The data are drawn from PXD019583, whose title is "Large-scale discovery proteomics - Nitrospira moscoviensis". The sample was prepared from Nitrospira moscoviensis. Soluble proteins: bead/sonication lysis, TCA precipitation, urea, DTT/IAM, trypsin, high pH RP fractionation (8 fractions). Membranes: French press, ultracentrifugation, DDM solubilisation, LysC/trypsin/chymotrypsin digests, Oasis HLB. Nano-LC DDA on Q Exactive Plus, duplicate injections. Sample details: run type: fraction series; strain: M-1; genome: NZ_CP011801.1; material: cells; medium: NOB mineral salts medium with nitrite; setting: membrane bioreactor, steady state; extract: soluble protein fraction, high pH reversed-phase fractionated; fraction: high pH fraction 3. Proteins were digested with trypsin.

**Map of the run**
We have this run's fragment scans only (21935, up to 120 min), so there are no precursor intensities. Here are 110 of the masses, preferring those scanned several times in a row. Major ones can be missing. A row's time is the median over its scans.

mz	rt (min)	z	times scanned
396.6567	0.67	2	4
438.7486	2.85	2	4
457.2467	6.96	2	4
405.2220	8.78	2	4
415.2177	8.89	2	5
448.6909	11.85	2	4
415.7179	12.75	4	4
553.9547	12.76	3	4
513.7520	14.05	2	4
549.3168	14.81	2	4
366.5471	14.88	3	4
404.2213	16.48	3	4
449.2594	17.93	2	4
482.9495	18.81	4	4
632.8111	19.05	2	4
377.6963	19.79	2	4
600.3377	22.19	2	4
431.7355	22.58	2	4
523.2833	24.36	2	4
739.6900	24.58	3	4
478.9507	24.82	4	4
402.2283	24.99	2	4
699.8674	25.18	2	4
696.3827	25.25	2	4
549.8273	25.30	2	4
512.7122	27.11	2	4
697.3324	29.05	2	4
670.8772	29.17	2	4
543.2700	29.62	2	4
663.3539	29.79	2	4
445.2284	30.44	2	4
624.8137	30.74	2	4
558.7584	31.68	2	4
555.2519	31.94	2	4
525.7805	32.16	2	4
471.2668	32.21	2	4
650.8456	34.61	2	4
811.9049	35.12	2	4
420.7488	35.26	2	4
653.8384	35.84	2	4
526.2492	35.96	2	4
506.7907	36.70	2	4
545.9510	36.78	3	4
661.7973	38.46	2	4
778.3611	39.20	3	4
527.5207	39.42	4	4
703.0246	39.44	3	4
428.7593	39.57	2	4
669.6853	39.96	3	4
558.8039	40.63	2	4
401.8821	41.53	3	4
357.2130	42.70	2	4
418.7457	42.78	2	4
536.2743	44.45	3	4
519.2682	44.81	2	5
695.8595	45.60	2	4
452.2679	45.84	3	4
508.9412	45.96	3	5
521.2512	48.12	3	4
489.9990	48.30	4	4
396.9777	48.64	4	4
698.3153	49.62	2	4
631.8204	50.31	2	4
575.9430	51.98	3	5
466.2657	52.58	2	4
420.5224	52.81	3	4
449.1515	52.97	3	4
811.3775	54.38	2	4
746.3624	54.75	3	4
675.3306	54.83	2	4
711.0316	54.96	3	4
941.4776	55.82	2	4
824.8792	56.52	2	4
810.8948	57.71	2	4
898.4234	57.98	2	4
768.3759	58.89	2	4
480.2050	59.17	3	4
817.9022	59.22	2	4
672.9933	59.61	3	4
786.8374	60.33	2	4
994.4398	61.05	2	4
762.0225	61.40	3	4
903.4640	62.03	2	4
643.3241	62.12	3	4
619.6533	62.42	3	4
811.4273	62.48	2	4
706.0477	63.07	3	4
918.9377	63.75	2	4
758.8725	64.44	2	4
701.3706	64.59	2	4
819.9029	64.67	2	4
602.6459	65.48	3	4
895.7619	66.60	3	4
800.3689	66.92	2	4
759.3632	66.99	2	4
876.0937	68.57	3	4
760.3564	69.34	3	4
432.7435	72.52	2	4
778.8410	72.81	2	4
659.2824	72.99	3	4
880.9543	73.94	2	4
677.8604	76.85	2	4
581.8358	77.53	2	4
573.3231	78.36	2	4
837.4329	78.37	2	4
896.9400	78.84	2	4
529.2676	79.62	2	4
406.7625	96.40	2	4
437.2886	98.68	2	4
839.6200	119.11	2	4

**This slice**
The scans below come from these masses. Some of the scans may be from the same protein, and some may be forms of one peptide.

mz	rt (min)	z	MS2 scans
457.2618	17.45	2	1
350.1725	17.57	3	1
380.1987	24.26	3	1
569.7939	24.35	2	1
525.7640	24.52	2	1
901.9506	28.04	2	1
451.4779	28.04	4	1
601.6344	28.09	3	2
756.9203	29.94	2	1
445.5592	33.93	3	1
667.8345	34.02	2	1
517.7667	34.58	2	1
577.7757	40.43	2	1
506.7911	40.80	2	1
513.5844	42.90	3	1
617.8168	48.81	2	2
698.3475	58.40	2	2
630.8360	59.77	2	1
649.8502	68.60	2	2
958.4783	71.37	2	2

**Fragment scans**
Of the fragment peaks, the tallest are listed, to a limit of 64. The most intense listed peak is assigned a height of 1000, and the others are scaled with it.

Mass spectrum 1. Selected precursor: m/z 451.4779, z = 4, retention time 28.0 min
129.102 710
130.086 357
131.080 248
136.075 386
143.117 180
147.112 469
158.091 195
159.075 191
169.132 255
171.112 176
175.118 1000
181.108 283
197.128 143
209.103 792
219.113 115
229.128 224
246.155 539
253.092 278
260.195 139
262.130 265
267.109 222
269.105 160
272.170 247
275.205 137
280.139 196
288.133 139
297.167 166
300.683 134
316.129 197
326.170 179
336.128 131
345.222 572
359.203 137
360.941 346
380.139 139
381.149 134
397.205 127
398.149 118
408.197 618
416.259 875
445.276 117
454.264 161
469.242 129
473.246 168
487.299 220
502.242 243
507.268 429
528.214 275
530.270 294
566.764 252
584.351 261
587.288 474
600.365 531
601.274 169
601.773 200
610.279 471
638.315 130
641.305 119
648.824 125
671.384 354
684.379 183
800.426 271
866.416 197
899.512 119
Peptide call: HAAQVVEMHESPAAVAR
Probability correct: 99%
Protein: Phosphate acyltransferase (plsX, A0A0K2G901)
Matched peaks:
- 143.117: internal-AV-CO
- 158.091: y1-NH3
- 171.112: internal-AV
- 175.118: y1
- 181.108: a2
- 209.103: b2
- 229.128: y2-NH3
- 246.155: y2
- 262.130: b3-H2O
- 267.109: internal-HE
- 269.105: internal-MH
- 280.139: b3
- 345.222: y3
- 380.139: internal-EMH-H2O
- 398.149: internal-EMH
- 408.197: b4
- 416.259: y4
- 469.242: y9 2+
- 487.299: y5
- 502.242: b9 2+
- 507.268: b5
- 566.764: b10 2+
- 584.351: y6
- 601.274: b11-H2O 2+
- 601.773: b11-NH3 2+
- 610.279: b11 2+
- 648.824: y12 2+
- 671.384: y7
- 800.426: y8
- 866.416: b8

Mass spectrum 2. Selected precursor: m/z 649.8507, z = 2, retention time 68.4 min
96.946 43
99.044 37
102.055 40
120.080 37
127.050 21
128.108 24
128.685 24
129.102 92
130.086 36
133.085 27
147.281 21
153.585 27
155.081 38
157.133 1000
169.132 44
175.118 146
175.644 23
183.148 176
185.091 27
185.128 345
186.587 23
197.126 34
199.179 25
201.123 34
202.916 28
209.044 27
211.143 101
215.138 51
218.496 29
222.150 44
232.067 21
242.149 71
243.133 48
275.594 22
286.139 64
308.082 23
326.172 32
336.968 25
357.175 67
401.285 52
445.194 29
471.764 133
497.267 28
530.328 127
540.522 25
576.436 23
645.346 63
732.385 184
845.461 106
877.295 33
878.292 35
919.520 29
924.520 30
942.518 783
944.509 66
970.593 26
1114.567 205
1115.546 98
Peptide call: AIGDPLSDELIR
Probability correct: 99%
Protein: Negative regulator of genetic competence ClpC/MecB (clpC, A0A0K2GD33)
Matched peaks:
- 102.055: imm. E
- 157.133: a2
- 175.118: y1
- 183.148: internal-PL-CO
- 185.128: b2
- 201.123: internal-LS
- 211.143: internal-PL
- 215.138: internal-EL-CO
- 242.149: b3
- 243.133: internal-EL
- 286.139: internal-IGD
- 326.172: internal-DPL
- 357.175: b4
- 401.285: y3
- 445.194: internal-LSDE
- 471.764: y8 2+
- 530.328: y4
- 732.385: y6
- 845.461: y7
- 942.518: y8
- 1114.567: y10

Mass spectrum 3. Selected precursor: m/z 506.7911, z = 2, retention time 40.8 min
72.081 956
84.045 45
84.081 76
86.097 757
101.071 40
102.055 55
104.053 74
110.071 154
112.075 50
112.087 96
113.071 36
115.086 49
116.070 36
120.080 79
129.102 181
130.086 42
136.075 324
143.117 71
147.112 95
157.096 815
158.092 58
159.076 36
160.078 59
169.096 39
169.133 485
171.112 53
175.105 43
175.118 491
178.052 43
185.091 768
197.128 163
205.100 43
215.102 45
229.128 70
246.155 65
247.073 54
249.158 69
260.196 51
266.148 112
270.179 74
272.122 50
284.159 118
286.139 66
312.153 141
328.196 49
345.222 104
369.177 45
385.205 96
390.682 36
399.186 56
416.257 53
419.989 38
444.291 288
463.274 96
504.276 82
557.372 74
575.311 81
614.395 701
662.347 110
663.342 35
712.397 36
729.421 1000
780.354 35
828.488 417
Peptide call: SPVDGIVVAR
Probability correct: 99%
Protein: Putative Efflux transporter, RND family, MFP subunit, Macrolide-specific efflux protein (macA, A0A0K2G941)
Matched peaks:
- 72.081: imm. V
- 86.097: imm. L/I
- 112.087: imm. R-NH3
- 143.117: internal-GI-CO
- 157.096: a2
- 158.092: y1-NH3
- 169.133: internal-PV-CO
- 171.112: internal-GI
- 175.118: y1
- 185.091: b2
- 197.128: internal-PV
- 215.102: internal-VD
- 229.128: y2-NH3
- 246.155: y2
- 266.148: b3-H2O
- 270.179: internal-GIV
- 272.122: internal-VDG
- 284.159: b3
- 286.139: internal-DGI
- 312.153: internal-PVD
- 328.196: y3-NH3
- 345.222: y3
- 369.177: internal-PVDG
- 385.205: internal-VDGI
- 399.186: b4
- 444.291: y4
- 463.274: y9 2+
- 557.372: y5
- 614.395: y6
- 712.397: y7-NH3
- 729.421: y7
- 828.488: y8

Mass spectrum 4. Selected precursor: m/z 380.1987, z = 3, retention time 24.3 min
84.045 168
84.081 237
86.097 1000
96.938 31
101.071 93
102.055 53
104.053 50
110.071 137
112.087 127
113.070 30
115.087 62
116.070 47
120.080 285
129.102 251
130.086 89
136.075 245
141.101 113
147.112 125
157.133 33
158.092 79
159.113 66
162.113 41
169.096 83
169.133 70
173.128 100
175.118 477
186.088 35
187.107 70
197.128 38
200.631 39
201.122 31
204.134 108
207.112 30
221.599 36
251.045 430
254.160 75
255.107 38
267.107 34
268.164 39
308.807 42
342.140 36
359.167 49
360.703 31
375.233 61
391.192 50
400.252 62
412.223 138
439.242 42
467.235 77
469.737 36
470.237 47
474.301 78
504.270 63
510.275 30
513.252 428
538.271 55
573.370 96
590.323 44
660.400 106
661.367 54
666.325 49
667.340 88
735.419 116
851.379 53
Peptide call: LSDRYITDR
Probability correct: 99%
Protein: Negative regulator of genetic competence ClpC/MecB (clpC, A0A0K2GD33)
Matched peaks:
- 86.097: imm. L/I
- 112.087: imm. R-NH3
- 136.075: imm. Y
- 158.092: y1-NH3
- 173.128: a2
- 175.118: y1
- 201.122: b2
- 359.167: internal-SDR
- 391.192: y3
- 412.223: y6 2+
- 469.737: y7 2+
- 504.270: y4
- 513.252: y8 2+
- 667.340: y5

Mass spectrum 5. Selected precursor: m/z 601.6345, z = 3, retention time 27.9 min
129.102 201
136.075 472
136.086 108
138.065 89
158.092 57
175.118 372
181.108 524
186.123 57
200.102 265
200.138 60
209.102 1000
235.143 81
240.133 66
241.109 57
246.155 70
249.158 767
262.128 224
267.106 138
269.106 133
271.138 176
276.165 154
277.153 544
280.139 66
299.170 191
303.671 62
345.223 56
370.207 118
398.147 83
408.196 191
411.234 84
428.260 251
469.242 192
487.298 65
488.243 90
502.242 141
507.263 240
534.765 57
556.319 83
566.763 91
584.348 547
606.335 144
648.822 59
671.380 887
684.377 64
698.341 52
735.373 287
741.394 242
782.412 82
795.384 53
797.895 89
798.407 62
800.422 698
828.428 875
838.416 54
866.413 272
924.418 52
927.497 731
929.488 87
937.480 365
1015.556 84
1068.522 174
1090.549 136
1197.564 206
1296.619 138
The same neutral mass as scan 1, in a different charge state and at about the same time. Recurring here: scan 1's y2, y3, y5, y6, y7, y8, y9 2+ and y12 2+.
Peptide call: HAAQVVEMHESPAAVAR
Probability correct: 99%
Protein: Phosphate acyltransferase (plsX, A0A0K2G901)
Matched peaks:
- 158.092: y1-NH3
- 175.118: y1
- 181.108: a2
- 200.102: internal-AQ
- 209.102: b2
- 240.133: internal-PAA
- 241.109: internal-MH-CO
- 246.155: y2
- 262.128: b3-H2O
- 267.106: internal-HE
- 269.106: internal-MH
- 271.138: internal-AAQ
- 280.139: b3
- 299.170: internal-AQV
- 303.671: b6 2+
- 345.223: y3
- 370.207: internal-AAQV
- 398.147: internal-EMH
- 408.196: b4
- 469.242: y9 2+
- 487.298: y5
- 502.242: b9 2+
- 507.263: b5
- 534.765: y10 2+
- 566.763: b10 2+
- 584.348: y6
- 606.335: b6
- 648.822: y12 2+
- 671.380: y7
- 735.373: b7
- 782.412: y8-H2O
- 797.895: y15 2+
- 800.422: y8
- 838.416: a8
- 866.413: b8
- 937.480: y9
- 1068.522: y10
- 1197.564: y11
- 1296.619: y12
Another precursor seems to contribute: IYVSGQQPGVR (2+), giving b2 277.153, y4 428.260, y5 556.319, y6 684.377, y7 741.394, y8 828.428, y9 927.497

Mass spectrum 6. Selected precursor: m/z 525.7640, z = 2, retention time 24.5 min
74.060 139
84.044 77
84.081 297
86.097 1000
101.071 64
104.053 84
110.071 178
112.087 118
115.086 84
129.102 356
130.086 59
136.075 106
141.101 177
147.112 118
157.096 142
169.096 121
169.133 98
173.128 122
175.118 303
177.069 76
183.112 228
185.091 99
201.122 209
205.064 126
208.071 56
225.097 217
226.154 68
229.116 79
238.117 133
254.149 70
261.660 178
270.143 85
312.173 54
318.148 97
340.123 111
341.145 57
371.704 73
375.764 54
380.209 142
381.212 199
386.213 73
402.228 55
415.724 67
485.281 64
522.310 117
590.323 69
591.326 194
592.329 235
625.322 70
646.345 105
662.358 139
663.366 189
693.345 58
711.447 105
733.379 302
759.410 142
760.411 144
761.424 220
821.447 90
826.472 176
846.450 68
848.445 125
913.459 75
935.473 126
Peptide call: M(+15.99)GLSTEQIR
Probability correct: 98%
Protein: Negative regulator of genetic competence ClpC/MecB (clpC, A0A0K2GD33)
Matched peaks:
- 74.060: imm. T
- 84.044: imm. E-H2O
- 86.097: imm. L/I
- 101.071: imm. Q
- 104.053: imm. M
- 112.087: imm. R-NH3
- 175.118: y1
- 177.069: a2
- 205.064: b2
- 254.149: b3-CH4SO
- 318.148: b3
- 646.345: y5
- 733.379: y6
Another precursor seems to contribute: SHDLLVGPGR (2+), giving b2 225.097, b3 340.123, y4 386.213, y5 485.281, y7 711.447, y8 826.472

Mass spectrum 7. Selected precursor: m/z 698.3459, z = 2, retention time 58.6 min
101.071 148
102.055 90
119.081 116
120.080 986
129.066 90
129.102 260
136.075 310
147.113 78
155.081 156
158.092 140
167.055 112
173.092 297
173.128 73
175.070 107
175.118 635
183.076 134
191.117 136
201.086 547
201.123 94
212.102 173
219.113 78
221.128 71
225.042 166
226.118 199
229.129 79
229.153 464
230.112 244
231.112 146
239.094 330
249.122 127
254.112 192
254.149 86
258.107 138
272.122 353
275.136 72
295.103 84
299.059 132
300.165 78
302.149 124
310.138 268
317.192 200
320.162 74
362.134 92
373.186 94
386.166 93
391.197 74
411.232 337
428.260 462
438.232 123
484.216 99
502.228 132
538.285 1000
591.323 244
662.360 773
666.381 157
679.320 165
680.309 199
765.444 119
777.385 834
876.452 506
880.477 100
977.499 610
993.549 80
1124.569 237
Peptide call: EAAFTVDAYPGVR
Probability correct: 99%
Protein: Putative Efflux transporter, RND family, MFP subunit, Macrolide-specific efflux protein (macA, A0A0K2G941)
Matched peaks:
- 102.055: a1
- 120.080: imm. F
- 136.075: imm. Y
- 155.081: internal-PG
- 158.092: y1-NH3
- 173.092: a2
- 173.128: internal-TV-CO
- 175.118: y1
- 183.076: b2-H2O
- 191.117: internal-AF-CO
- 201.086: b2
- 201.123: internal-TV
- 219.113: internal-AF
- 221.128: internal-FT-CO
- 231.112: internal-FT-H2O
- 249.122: internal-FT
- 254.112: b3-H2O
- 254.149: internal-PGV
- 272.122: b3
- 302.149: internal-AFT-H2O
- 320.162: internal-AFT
- 391.197: internal-AAFT
- 411.232: y4-NH3
- 428.260: y4
- 502.228: b5-H2O
- 591.323: y5
- 662.360: y6
- 777.385: y7
- 876.452: y8
- 977.499: y9
- 1124.569: y10

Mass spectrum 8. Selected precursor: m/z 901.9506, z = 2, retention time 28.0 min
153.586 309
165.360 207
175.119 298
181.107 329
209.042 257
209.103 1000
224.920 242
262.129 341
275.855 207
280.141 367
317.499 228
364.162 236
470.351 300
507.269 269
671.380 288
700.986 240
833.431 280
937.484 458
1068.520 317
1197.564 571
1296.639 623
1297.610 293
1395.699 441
Same neutral mass as scan 1, at another charge and at about the same time. Recurring here: that scan's b2, b3, b5, y1 and y7.
Peptide call: HAAQVVEMHESPAAVAR
Probability correct: 99%
Protein: Phosphate acyltransferase (plsX, A0A0K2G901)
Matched peaks:
- 175.119: y1
- 181.107: a2
- 209.103: b2
- 262.129: b3-H2O
- 280.141: b3
- 507.269: b5
- 671.380: y7
- 833.431: y16 2+
- 937.484: y9
- 1068.520: y10
- 1197.564: y11
- 1296.639: y12
- 1395.699: y13

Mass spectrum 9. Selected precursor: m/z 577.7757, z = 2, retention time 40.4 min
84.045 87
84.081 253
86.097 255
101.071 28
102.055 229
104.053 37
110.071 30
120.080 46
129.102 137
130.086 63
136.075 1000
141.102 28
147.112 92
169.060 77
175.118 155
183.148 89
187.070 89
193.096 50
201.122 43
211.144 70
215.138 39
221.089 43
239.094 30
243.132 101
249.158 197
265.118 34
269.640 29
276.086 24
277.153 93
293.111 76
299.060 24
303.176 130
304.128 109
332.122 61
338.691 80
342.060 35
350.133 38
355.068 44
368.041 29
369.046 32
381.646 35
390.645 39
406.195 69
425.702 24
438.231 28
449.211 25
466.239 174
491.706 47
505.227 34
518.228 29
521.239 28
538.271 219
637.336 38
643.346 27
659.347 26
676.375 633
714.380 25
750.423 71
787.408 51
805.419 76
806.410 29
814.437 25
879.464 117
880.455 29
Peptide call: EGYEPLYGAR
Probability correct: 99%
Protein: Negative regulator of genetic competence ClpC/MecB (clpC, A0A0K2GD33)
Matched peaks:
- 84.045: imm. E-H2O
- 86.097: imm. L/I
- 102.055: a1
- 136.075: imm. Y
- 169.060: b2-H2O
- 175.118: y1
- 183.148: internal-PL-CO
- 187.070: b2
- 193.096: internal-GY-CO
- 211.144: internal-PL
- 221.089: internal-GY
- 249.158: internal-LY-CO
- 265.118: internal-YE-CO
- 277.153: internal-LY
- 293.111: internal-YE
- 303.176: y3
- 332.122: b3-H2O
- 338.691: y6 2+
- 350.133: b3
- 449.211: y4-NH3
- 466.239: y4
- 659.347: y6-NH3
- 676.375: y6
- 787.408: y7-H2O
- 805.419: y7

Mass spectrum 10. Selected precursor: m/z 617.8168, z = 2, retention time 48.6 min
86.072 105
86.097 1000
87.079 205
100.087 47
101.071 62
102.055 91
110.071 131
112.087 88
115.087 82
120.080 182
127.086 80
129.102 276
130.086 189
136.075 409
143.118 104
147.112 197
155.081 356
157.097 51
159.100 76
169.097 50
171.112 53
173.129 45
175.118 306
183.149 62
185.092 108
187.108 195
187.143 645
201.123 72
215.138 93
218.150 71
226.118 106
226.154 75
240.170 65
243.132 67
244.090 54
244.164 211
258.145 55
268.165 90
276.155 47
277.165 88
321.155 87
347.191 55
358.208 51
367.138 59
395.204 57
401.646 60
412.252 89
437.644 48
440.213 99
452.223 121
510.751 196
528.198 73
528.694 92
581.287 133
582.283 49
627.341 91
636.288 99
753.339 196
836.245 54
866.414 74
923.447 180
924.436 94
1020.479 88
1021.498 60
Peptide call: TLPGIGDAYAEK
Probability correct: 99%
Protein: Helix-hairpin-helix domain-containing protein (NITMOv2_2227, A0A0K2GCG8)
Matched peaks:
- 86.097: imm. L/I
- 102.055: imm. E
- 127.086: internal-PG-CO
- 129.102: y1-H2O
- 130.086: y1-NH3
- 136.075: imm. Y
- 143.118: internal-GI-CO
- 147.112: y1
- 155.081: internal-PG
- 171.112: internal-GI
- 187.143: a2
- 215.138: b2
- 244.090: internal-GDA
- 258.145: y2-H2O
- 268.165: internal-LPG
- 276.155: y2
- 347.191: y3
- 440.213: internal-PGIGD
- 510.751: y10 2+
- 581.287: y5
- 753.339: y7
- 866.414: y8
- 923.447: y9

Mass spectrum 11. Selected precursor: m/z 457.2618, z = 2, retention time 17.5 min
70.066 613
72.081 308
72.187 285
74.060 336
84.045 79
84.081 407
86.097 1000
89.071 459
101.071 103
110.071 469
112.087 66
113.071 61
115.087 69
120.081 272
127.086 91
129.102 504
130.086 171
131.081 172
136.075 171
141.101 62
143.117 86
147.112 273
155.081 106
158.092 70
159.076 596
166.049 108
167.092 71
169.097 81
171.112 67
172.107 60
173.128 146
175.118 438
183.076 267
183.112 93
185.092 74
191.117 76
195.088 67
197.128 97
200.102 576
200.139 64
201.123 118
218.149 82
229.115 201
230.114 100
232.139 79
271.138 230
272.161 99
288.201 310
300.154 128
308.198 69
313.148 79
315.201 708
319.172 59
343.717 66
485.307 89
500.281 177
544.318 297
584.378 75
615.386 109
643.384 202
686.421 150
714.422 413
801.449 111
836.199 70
Peptide call: AQAVAQLGR
Probability correct: 99%
Protein: NADH:ubiquinone reductase (non-electrogenic) (ndh, A0A0K2GB79)
Matched peaks:
- 72.081: imm. V
- 84.045: imm. Q-NH3
- 86.097: imm. L/I
- 101.071: imm. Q
- 112.087: imm. R-NH3
- 158.092: y1-NH3
- 172.107: a2
- 175.118: y1
- 183.076: b2-NH3
- 200.102: b2
- 232.139: y2
- 271.138: b3
- 544.318: y5
- 643.384: y6
- 714.422: y7

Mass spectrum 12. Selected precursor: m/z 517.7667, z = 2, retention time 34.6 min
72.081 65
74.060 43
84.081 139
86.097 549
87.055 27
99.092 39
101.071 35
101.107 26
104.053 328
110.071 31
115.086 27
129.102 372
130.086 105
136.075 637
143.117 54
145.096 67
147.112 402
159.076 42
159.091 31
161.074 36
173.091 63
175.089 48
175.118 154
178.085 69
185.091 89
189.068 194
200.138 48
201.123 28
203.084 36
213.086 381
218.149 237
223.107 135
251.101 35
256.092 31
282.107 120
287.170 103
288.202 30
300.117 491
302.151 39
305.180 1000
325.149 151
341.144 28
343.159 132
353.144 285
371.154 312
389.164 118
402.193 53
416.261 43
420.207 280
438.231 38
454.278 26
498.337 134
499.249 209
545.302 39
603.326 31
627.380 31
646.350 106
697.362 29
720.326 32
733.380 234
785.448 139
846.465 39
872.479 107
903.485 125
Relative to scan 6, the neutral mass is about 15.99 Da lighter. Recurring here: scan 6's y1, y5 and y6. Moved by the same mass: scan 6's b2 to 189.068, b3 to 302.151.
Peptide call: MGLSTEQIR
Probability correct: 99%
Protein: Negative regulator of genetic competence ClpC/MecB (clpC, A0A0K2GD33)
Matched peaks:
- 74.060: imm. T
- 86.097: imm. L/I
- 101.071: imm. Q
- 104.053: imm. M
- 161.074: a2
- 175.118: y1
- 189.068: b2
- 288.202: y2
- 302.151: b3
- 416.261: y3
- 545.302: y4
- 646.350: y5
- 733.380: y6
- 846.465: y7
- 903.485: y8

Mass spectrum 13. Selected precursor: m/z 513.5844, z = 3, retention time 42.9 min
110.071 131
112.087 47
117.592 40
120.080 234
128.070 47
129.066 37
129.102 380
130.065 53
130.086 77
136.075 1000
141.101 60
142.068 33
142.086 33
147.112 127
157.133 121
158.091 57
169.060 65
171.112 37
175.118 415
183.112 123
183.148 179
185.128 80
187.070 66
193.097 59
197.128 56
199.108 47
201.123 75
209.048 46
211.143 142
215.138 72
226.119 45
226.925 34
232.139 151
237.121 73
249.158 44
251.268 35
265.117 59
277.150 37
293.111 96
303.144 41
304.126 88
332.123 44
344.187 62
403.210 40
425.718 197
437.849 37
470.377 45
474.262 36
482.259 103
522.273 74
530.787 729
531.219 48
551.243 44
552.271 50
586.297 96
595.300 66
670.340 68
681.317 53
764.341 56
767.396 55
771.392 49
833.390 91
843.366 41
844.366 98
Against scan 9, the neutral mass is about 384.19 Da heavier. Recurring here: scan 9's b2 and y1. Moved by the same mass, divided by the ion's charge: that scan's y6 2+ to 530.787 (y9 2+ here).
Peptide call: EGYEPLYGARPMR
Probability correct: 99%
Protein: Negative regulator of genetic competence ClpC/MecB (clpC, A0A0K2GD33)
Matched peaks:
- 112.087: imm. R-NH3
- 129.066: internal-GA
- 136.075: imm. Y
- 158.091: y1-NH3
- 169.060: b2-H2O
- 175.118: y1
- 183.148: internal-PL-CO
- 187.070: b2
- 211.143: internal-PL
- 265.117: internal-YE-CO
- 293.111: internal-YE
- 332.123: b3-H2O
- 344.187: y6 2+
- 403.210: y3
- 425.718: y7 2+
- 482.259: y8 2+
- 522.273: y9-NH3 2+
- 530.787: y9 2+
- 586.297: y10-H2O 2+
- 670.340: y6-NH3

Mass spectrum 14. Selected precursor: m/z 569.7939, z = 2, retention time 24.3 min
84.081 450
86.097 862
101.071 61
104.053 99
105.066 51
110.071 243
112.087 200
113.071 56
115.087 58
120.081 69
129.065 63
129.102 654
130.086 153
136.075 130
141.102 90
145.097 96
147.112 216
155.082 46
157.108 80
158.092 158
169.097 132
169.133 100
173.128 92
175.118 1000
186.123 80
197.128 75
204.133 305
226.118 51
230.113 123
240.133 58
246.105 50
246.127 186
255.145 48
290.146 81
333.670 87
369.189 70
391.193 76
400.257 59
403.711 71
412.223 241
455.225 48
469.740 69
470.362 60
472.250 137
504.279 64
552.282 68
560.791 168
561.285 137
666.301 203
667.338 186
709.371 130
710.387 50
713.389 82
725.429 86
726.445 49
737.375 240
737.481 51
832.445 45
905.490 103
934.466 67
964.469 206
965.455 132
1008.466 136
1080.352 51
Same neutral mass as scan 4, in a different charge state and at about the same time. Recurring here: that scan's y1, y3, y4, y5, y6 2+ and y7 2+.
Peptide call: LSDRYITDR
Probability correct: 99%
Protein: Negative regulator of genetic competence ClpC/MecB (clpC, A0A0K2GD33)
Matched peaks:
- 86.097: imm. L/I
- 112.087: imm. R-NH3
- 136.075: imm. Y
- 157.108: y1-H2O
- 158.092: y1-NH3
- 173.128: a2
- 175.118: y1
- 290.146: y2
- 391.193: y3
- 403.711: y6-NH3 2+
- 412.223: y6 2+
- 455.225: b4-NH3
- 469.740: y7 2+
- 472.250: b4
- 504.279: y4
- 560.791: parent-H2O 2+
- 561.285: parent-NH3 2+
- 667.338: y5
- 964.469: b8
- 1008.466: y8-NH3

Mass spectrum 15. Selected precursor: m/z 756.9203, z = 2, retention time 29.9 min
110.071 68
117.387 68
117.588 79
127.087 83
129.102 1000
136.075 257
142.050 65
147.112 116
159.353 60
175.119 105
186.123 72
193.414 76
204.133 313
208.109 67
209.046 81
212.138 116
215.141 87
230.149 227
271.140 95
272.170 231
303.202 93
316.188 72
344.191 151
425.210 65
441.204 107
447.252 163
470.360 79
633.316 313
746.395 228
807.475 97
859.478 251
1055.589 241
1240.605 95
Peptide call: TKNNPVLIGESGVGK
Probability correct: 99%
Protein: Negative regulator of genetic competence ClpC/MecB (clpC, A0A0K2GD33)
Matched peaks:
- 129.102: y1-H2O
- 147.112: y1
- 186.123: y2-H2O
- 204.133: y2
- 212.138: b2-H2O
- 230.149: b2
- 303.202: y3
- 344.191: b3
- 425.210: internal-NNPV
- 441.204: b4-NH3
- 447.252: y5
- 633.316: y7
- 746.395: y8
- 859.478: y9
- 1055.589: y11

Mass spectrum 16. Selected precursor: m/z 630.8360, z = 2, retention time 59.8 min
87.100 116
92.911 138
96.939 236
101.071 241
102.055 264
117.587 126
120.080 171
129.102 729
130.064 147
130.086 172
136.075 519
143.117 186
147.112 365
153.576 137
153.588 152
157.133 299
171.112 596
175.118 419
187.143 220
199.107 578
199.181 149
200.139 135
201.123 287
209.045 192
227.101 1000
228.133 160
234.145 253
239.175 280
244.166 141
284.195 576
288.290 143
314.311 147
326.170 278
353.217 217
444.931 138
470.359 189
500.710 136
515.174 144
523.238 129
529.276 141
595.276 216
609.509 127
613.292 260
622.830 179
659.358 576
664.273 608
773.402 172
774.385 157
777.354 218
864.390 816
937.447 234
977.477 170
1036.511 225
Peptide call: IGLLSIGEEDSK
Probability correct: 99%
Protein: Phosphate acyltransferase (plsX, A0A0K2G901)
Matched peaks:
- 102.055: imm. E
- 129.102: y1-H2O
- 130.086: y1-NH3
- 143.117: a2
- 147.112: y1
- 171.112: b2
- 234.145: y2
- 284.195: b3
- 664.273: y6
- 777.354: y7
- 864.390: y8
- 977.477: y9

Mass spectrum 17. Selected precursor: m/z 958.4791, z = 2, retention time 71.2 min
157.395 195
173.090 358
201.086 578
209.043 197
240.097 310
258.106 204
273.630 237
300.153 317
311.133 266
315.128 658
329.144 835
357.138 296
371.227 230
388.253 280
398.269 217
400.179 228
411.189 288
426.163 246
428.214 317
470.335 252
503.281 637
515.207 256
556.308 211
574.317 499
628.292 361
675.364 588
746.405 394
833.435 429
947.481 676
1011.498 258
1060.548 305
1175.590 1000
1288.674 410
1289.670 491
Peptide call: AEQADLLDINSATADQLK
Probability correct: 99%
Protein: Helix-hairpin-helix domain-containing protein (NITMOv2_2227, A0A0K2GCG8)
Matched peaks:
- 173.090: a2
- 201.086: b2
- 240.097: internal-EQ-H2O
- 258.106: internal-EQ
- 300.153: internal-ADL
- 311.133: b3-H2O
- 315.128: internal-QAD
- 329.144: b3
- 371.227: y3-NH3
- 388.253: y3
- 400.179: b4
- 428.214: internal-QADL
- 503.281: y4
- 515.207: b5
- 556.308: y5-H2O
- 574.317: y5
- 628.292: b6
- 675.364: y6
- 746.405: y7
- 833.435: y8
- 947.481: y9
- 1060.548: y10
- 1175.590: y11
- 1288.674: y12
- 1289.670: y12 iso1

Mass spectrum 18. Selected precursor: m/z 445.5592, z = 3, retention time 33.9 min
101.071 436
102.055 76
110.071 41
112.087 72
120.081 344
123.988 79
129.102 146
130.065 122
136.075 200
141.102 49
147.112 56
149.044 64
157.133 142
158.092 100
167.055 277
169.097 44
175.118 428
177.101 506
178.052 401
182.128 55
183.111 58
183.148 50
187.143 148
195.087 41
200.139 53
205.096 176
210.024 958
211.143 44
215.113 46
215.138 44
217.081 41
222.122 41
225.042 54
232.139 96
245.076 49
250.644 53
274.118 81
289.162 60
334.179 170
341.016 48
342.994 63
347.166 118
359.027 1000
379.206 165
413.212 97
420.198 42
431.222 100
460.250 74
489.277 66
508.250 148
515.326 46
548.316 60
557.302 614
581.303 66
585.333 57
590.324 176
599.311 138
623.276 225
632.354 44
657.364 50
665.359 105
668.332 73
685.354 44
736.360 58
Peptide call: KSNTPALDEFGR
Probability correct: 99%
Protein: Negative regulator of genetic competence ClpC/MecB (clpC, A0A0K2GD33)
Matched peaks:
- 102.055: imm. E
- 112.087: imm. R-NH3
- 120.081: imm. F
- 158.092: y1-NH3
- 175.118: y1
- 215.113: y2-NH3
- 232.139: y2
- 379.206: y3
- 413.212: b4-H2O
- 431.222: b4
- 508.250: y4
- 581.303: b6-H2O
- 599.311: b6
- 623.276: y5
- 736.360: y6

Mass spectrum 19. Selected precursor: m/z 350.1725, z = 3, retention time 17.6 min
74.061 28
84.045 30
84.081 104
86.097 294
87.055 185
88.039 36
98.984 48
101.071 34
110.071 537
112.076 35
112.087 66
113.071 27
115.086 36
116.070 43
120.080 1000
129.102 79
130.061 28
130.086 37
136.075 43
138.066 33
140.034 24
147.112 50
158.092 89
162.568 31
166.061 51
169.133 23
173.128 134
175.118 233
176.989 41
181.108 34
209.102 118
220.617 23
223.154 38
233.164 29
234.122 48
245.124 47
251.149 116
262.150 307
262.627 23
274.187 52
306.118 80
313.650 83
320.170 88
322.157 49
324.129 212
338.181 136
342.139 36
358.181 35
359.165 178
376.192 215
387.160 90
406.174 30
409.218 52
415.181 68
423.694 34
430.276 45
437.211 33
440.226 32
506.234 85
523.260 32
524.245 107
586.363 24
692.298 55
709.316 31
Peptide call: SLHADFNSR isolated at M+2
Probability correct: 99%
Protein: Putative Efflux transporter, RND family, MFP subunit, Macrolide-specific efflux protein (macA, A0A0K2G941)
Matched peaks:
- 86.097: imm. L/I
- 87.055: imm. N
- 88.039: imm. D
- 110.071: imm. H
- 112.087: imm. R-NH3
- 120.080: imm. F
- 158.092: y1-NH3
- 173.128: a2
- 175.118: y1
- 181.108: internal-HA-CO
- 209.102: internal-HA
- 223.154: internal-LH-CO
- 245.124: y2-NH3
- 251.149: internal-LH
- 262.150: y2
- 262.627: b5 2+
- 320.170: b3-H2O
- 324.129: internal-HAD
- 338.181: b3
- 358.181: y3-H2O
- 359.165: y3-NH3
- 376.192: y3
- 409.218: b4
- 415.181: y7-NH3 2+
- 423.694: y7 2+
- 437.211: internal-LHAD
- 506.234: b5-H2O
- 523.260: y4
- 524.245: b5
- 692.298: y6-NH3

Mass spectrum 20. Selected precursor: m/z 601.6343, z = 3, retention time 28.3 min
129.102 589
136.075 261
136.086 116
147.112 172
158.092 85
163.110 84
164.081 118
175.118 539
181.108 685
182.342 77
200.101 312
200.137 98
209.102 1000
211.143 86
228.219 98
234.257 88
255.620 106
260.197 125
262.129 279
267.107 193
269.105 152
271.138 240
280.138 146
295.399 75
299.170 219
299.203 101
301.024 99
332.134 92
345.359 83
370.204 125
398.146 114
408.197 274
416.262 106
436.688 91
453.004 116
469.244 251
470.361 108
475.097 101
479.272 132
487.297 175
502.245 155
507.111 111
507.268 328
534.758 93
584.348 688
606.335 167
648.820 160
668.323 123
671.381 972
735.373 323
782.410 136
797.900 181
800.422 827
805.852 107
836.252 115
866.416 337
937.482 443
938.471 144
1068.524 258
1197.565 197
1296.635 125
Same precursor as scan 5 and at about the same time. The peaks in common include that scan's y9, y9 2+, y10, y10 2+, y11, y12, y12 2+ and y15 2+.
Peptide call: HAAQVVEMHESPAAVAR
Probability correct: 99%
Protein: Phosphate acyltransferase (plsX, A0A0K2G901)
Matched peaks:
- 158.092: y1-NH3
- 175.118: y1
- 181.108: a2
- 200.101: internal-AQ
- 209.102: b2
- 262.129: b3-H2O
- 267.107: internal-HE
- 269.105: internal-MH
- 271.138: internal-AAQ
- 280.138: b3
- 299.170: internal-AQV
- 370.204: internal-AAQV
- 398.146: internal-EMH
- 408.197: b4
- 416.262: y4
- 469.244: y9 2+
- 479.272: a5
- 487.297: y5
- 502.245: b9 2+
- 507.268: b5
- 534.758: y10 2+
- 584.348: y6
- 606.335: b6
- 648.820: y12 2+
- 671.381: y7
- 735.373: b7
- 782.410: y8-H2O
- 797.900: y15 2+
- 800.422: y8
- 866.416: b8
- 937.482: y9
- 1068.524: y10
- 1197.565: y11
- 1296.635: y12

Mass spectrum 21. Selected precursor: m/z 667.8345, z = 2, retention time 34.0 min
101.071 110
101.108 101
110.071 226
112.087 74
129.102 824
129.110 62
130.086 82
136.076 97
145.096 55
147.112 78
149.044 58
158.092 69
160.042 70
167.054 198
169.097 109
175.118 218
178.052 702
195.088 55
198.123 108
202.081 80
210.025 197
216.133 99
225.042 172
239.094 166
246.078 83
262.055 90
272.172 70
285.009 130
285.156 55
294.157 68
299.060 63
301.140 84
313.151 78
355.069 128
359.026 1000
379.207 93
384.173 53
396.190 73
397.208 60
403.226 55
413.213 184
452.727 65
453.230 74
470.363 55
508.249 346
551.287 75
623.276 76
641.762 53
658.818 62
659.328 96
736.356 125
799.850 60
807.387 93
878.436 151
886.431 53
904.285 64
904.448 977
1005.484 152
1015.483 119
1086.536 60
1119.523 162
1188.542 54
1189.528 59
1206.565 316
The same neutral mass as scan 18, at another charge and at about the same time. Shared peaks include scan 18's y1, y3, y4, y5 and y6.
Peptide call: KSNTPALDEFGR
Probability correct: 99%
Protein: Negative regulator of genetic competence ClpC/MecB (clpC, A0A0K2GD33)
Matched peaks:
- 101.108: a1
- 112.087: imm. R-NH3
- 158.092: y1-NH3
- 175.118: y1
- 198.123: b2-H2O
- 216.133: b2
- 313.151: b3-NH3
- 379.207: y3
- 397.208: internal-PALD
- 413.213: b4-H2O
- 452.727: y8 2+
- 453.230: y8 2+ iso1
- 508.249: y4
- 623.276: y5
- 659.328: parent-NH3 2+
- 736.356: y6
- 807.387: y7
- 886.431: y8-H2O
- 904.448: y8
- 1005.484: y9
- 1119.523: y10
- 1188.542: y11-H2O
- 1189.528: y11-NH3
- 1206.565: y11

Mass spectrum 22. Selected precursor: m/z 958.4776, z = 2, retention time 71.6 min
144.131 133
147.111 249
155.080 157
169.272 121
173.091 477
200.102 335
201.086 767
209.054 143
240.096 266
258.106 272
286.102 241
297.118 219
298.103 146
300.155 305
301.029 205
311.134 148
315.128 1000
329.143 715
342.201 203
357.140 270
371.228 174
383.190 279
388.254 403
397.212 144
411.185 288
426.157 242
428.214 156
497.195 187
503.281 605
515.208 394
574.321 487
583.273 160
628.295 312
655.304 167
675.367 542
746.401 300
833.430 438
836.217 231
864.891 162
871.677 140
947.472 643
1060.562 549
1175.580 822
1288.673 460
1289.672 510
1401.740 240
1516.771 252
The same precursor as scan 17 and at about the same time. Recurring here: that scan's y5, y6, y7, y8, y9, y10, y11 and y12.
Peptide call: AEQADLLDINSATADQLK
Probability correct: 99%
Protein: Helix-hairpin-helix domain-containing protein (NITMOv2_2227, A0A0K2GCG8)
Matched peaks:
- 147.111: y1
- 173.091: a2
- 200.102: internal-QA
- 201.086: b2
- 240.096: internal-EQ-H2O
- 258.106: internal-EQ
- 300.155: internal-ADL
- 311.134: b3-H2O
- 315.128: internal-QAD
- 329.143: b3
- 342.201: internal-DLL
- 371.228: y3-NH3
- 388.254: y3
- 428.214: internal-QADL
- 497.195: b5-H2O
- 503.281: y4
- 515.208: b5
- 574.321: y5
- 628.295: b6
- 675.367: y6
- 746.401: y7
- 833.430: y8
- 947.472: y9
- 1060.562: y10
- 1175.580: y11
- 1288.673: y12
- 1289.672: y12 iso1
- 1401.740: y13
- 1516.771: y14

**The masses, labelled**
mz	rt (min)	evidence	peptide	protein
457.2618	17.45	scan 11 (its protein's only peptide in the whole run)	AQAVAQLGR	ndh (rests on one peptide)
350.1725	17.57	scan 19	SLHADFNSR isolated at M+2	macA
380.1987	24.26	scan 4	LSDRYITDR	clpC
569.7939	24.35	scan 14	LSDRYITDR	clpC
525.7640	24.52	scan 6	M(+15.99)GLSTEQIR	clpC
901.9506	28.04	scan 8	HAAQVVEMHESPAAVAR	plsX
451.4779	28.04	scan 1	HAAQVVEMHESPAAVAR	plsX
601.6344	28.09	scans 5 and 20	HAAQVVEMHESPAAVAR	plsX
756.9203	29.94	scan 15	TKNNPVLIGESGVGK	clpC
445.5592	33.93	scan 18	KSNTPALDEFGR	clpC
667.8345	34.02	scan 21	KSNTPALDEFGR	clpC
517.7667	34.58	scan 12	MGLSTEQIR	clpC
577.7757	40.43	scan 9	EGYEPLYGAR	clpC
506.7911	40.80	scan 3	SPVDGIVVAR	macA
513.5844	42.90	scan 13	EGYEPLYGARPMR	clpC
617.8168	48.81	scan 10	TLPGIGDAYAEK	Helix-hairpin-helix domain-containing protein (A0A0K2GCG8)
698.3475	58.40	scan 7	EAAFTVDAYPGVR	macA
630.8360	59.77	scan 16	IGLLSIGEEDSK	plsX
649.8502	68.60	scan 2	AIGDPLSDELIR	clpC
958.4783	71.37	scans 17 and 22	AEQADLLDINSATADQLK	Helix-hairpin-helix domain-containing protein (A0A0K2GCG8)

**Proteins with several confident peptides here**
- Scans 1, 5, 8, 16 and 20: 2 peptides of Phosphate acyltransferase (plsX, A0A0K2G901). These scans cover residues 59-75 and 174-185 of its 339 residues.
- Scans 2, 4, 6, 9, 12, 13, 14, 15, 18 and 21: 7 peptides of Negative regulator of genetic competence ClpC/MecB (clpC, A0A0K2GD33). These scans cover residues 52-60, 154-165, 197-211, 374-382, 750-762 and 768-779 of its 808 residues.
- Scans 3, 7 and 19: 3 peptides of Putative Efflux transporter, RND family, MFP subunit, Macrolide-specific efflux protein (macA, A0A0K2G941). These scans cover residues 71-79, 185-194 and 240-252 of its 415 residues.
- Scans 10, 17 and 22: 2 peptides of Helix-hairpin-helix domain-containing protein (NITMOv2_2227, A0A0K2GCG8). These scans cover residues 36-65 of its 101 residues.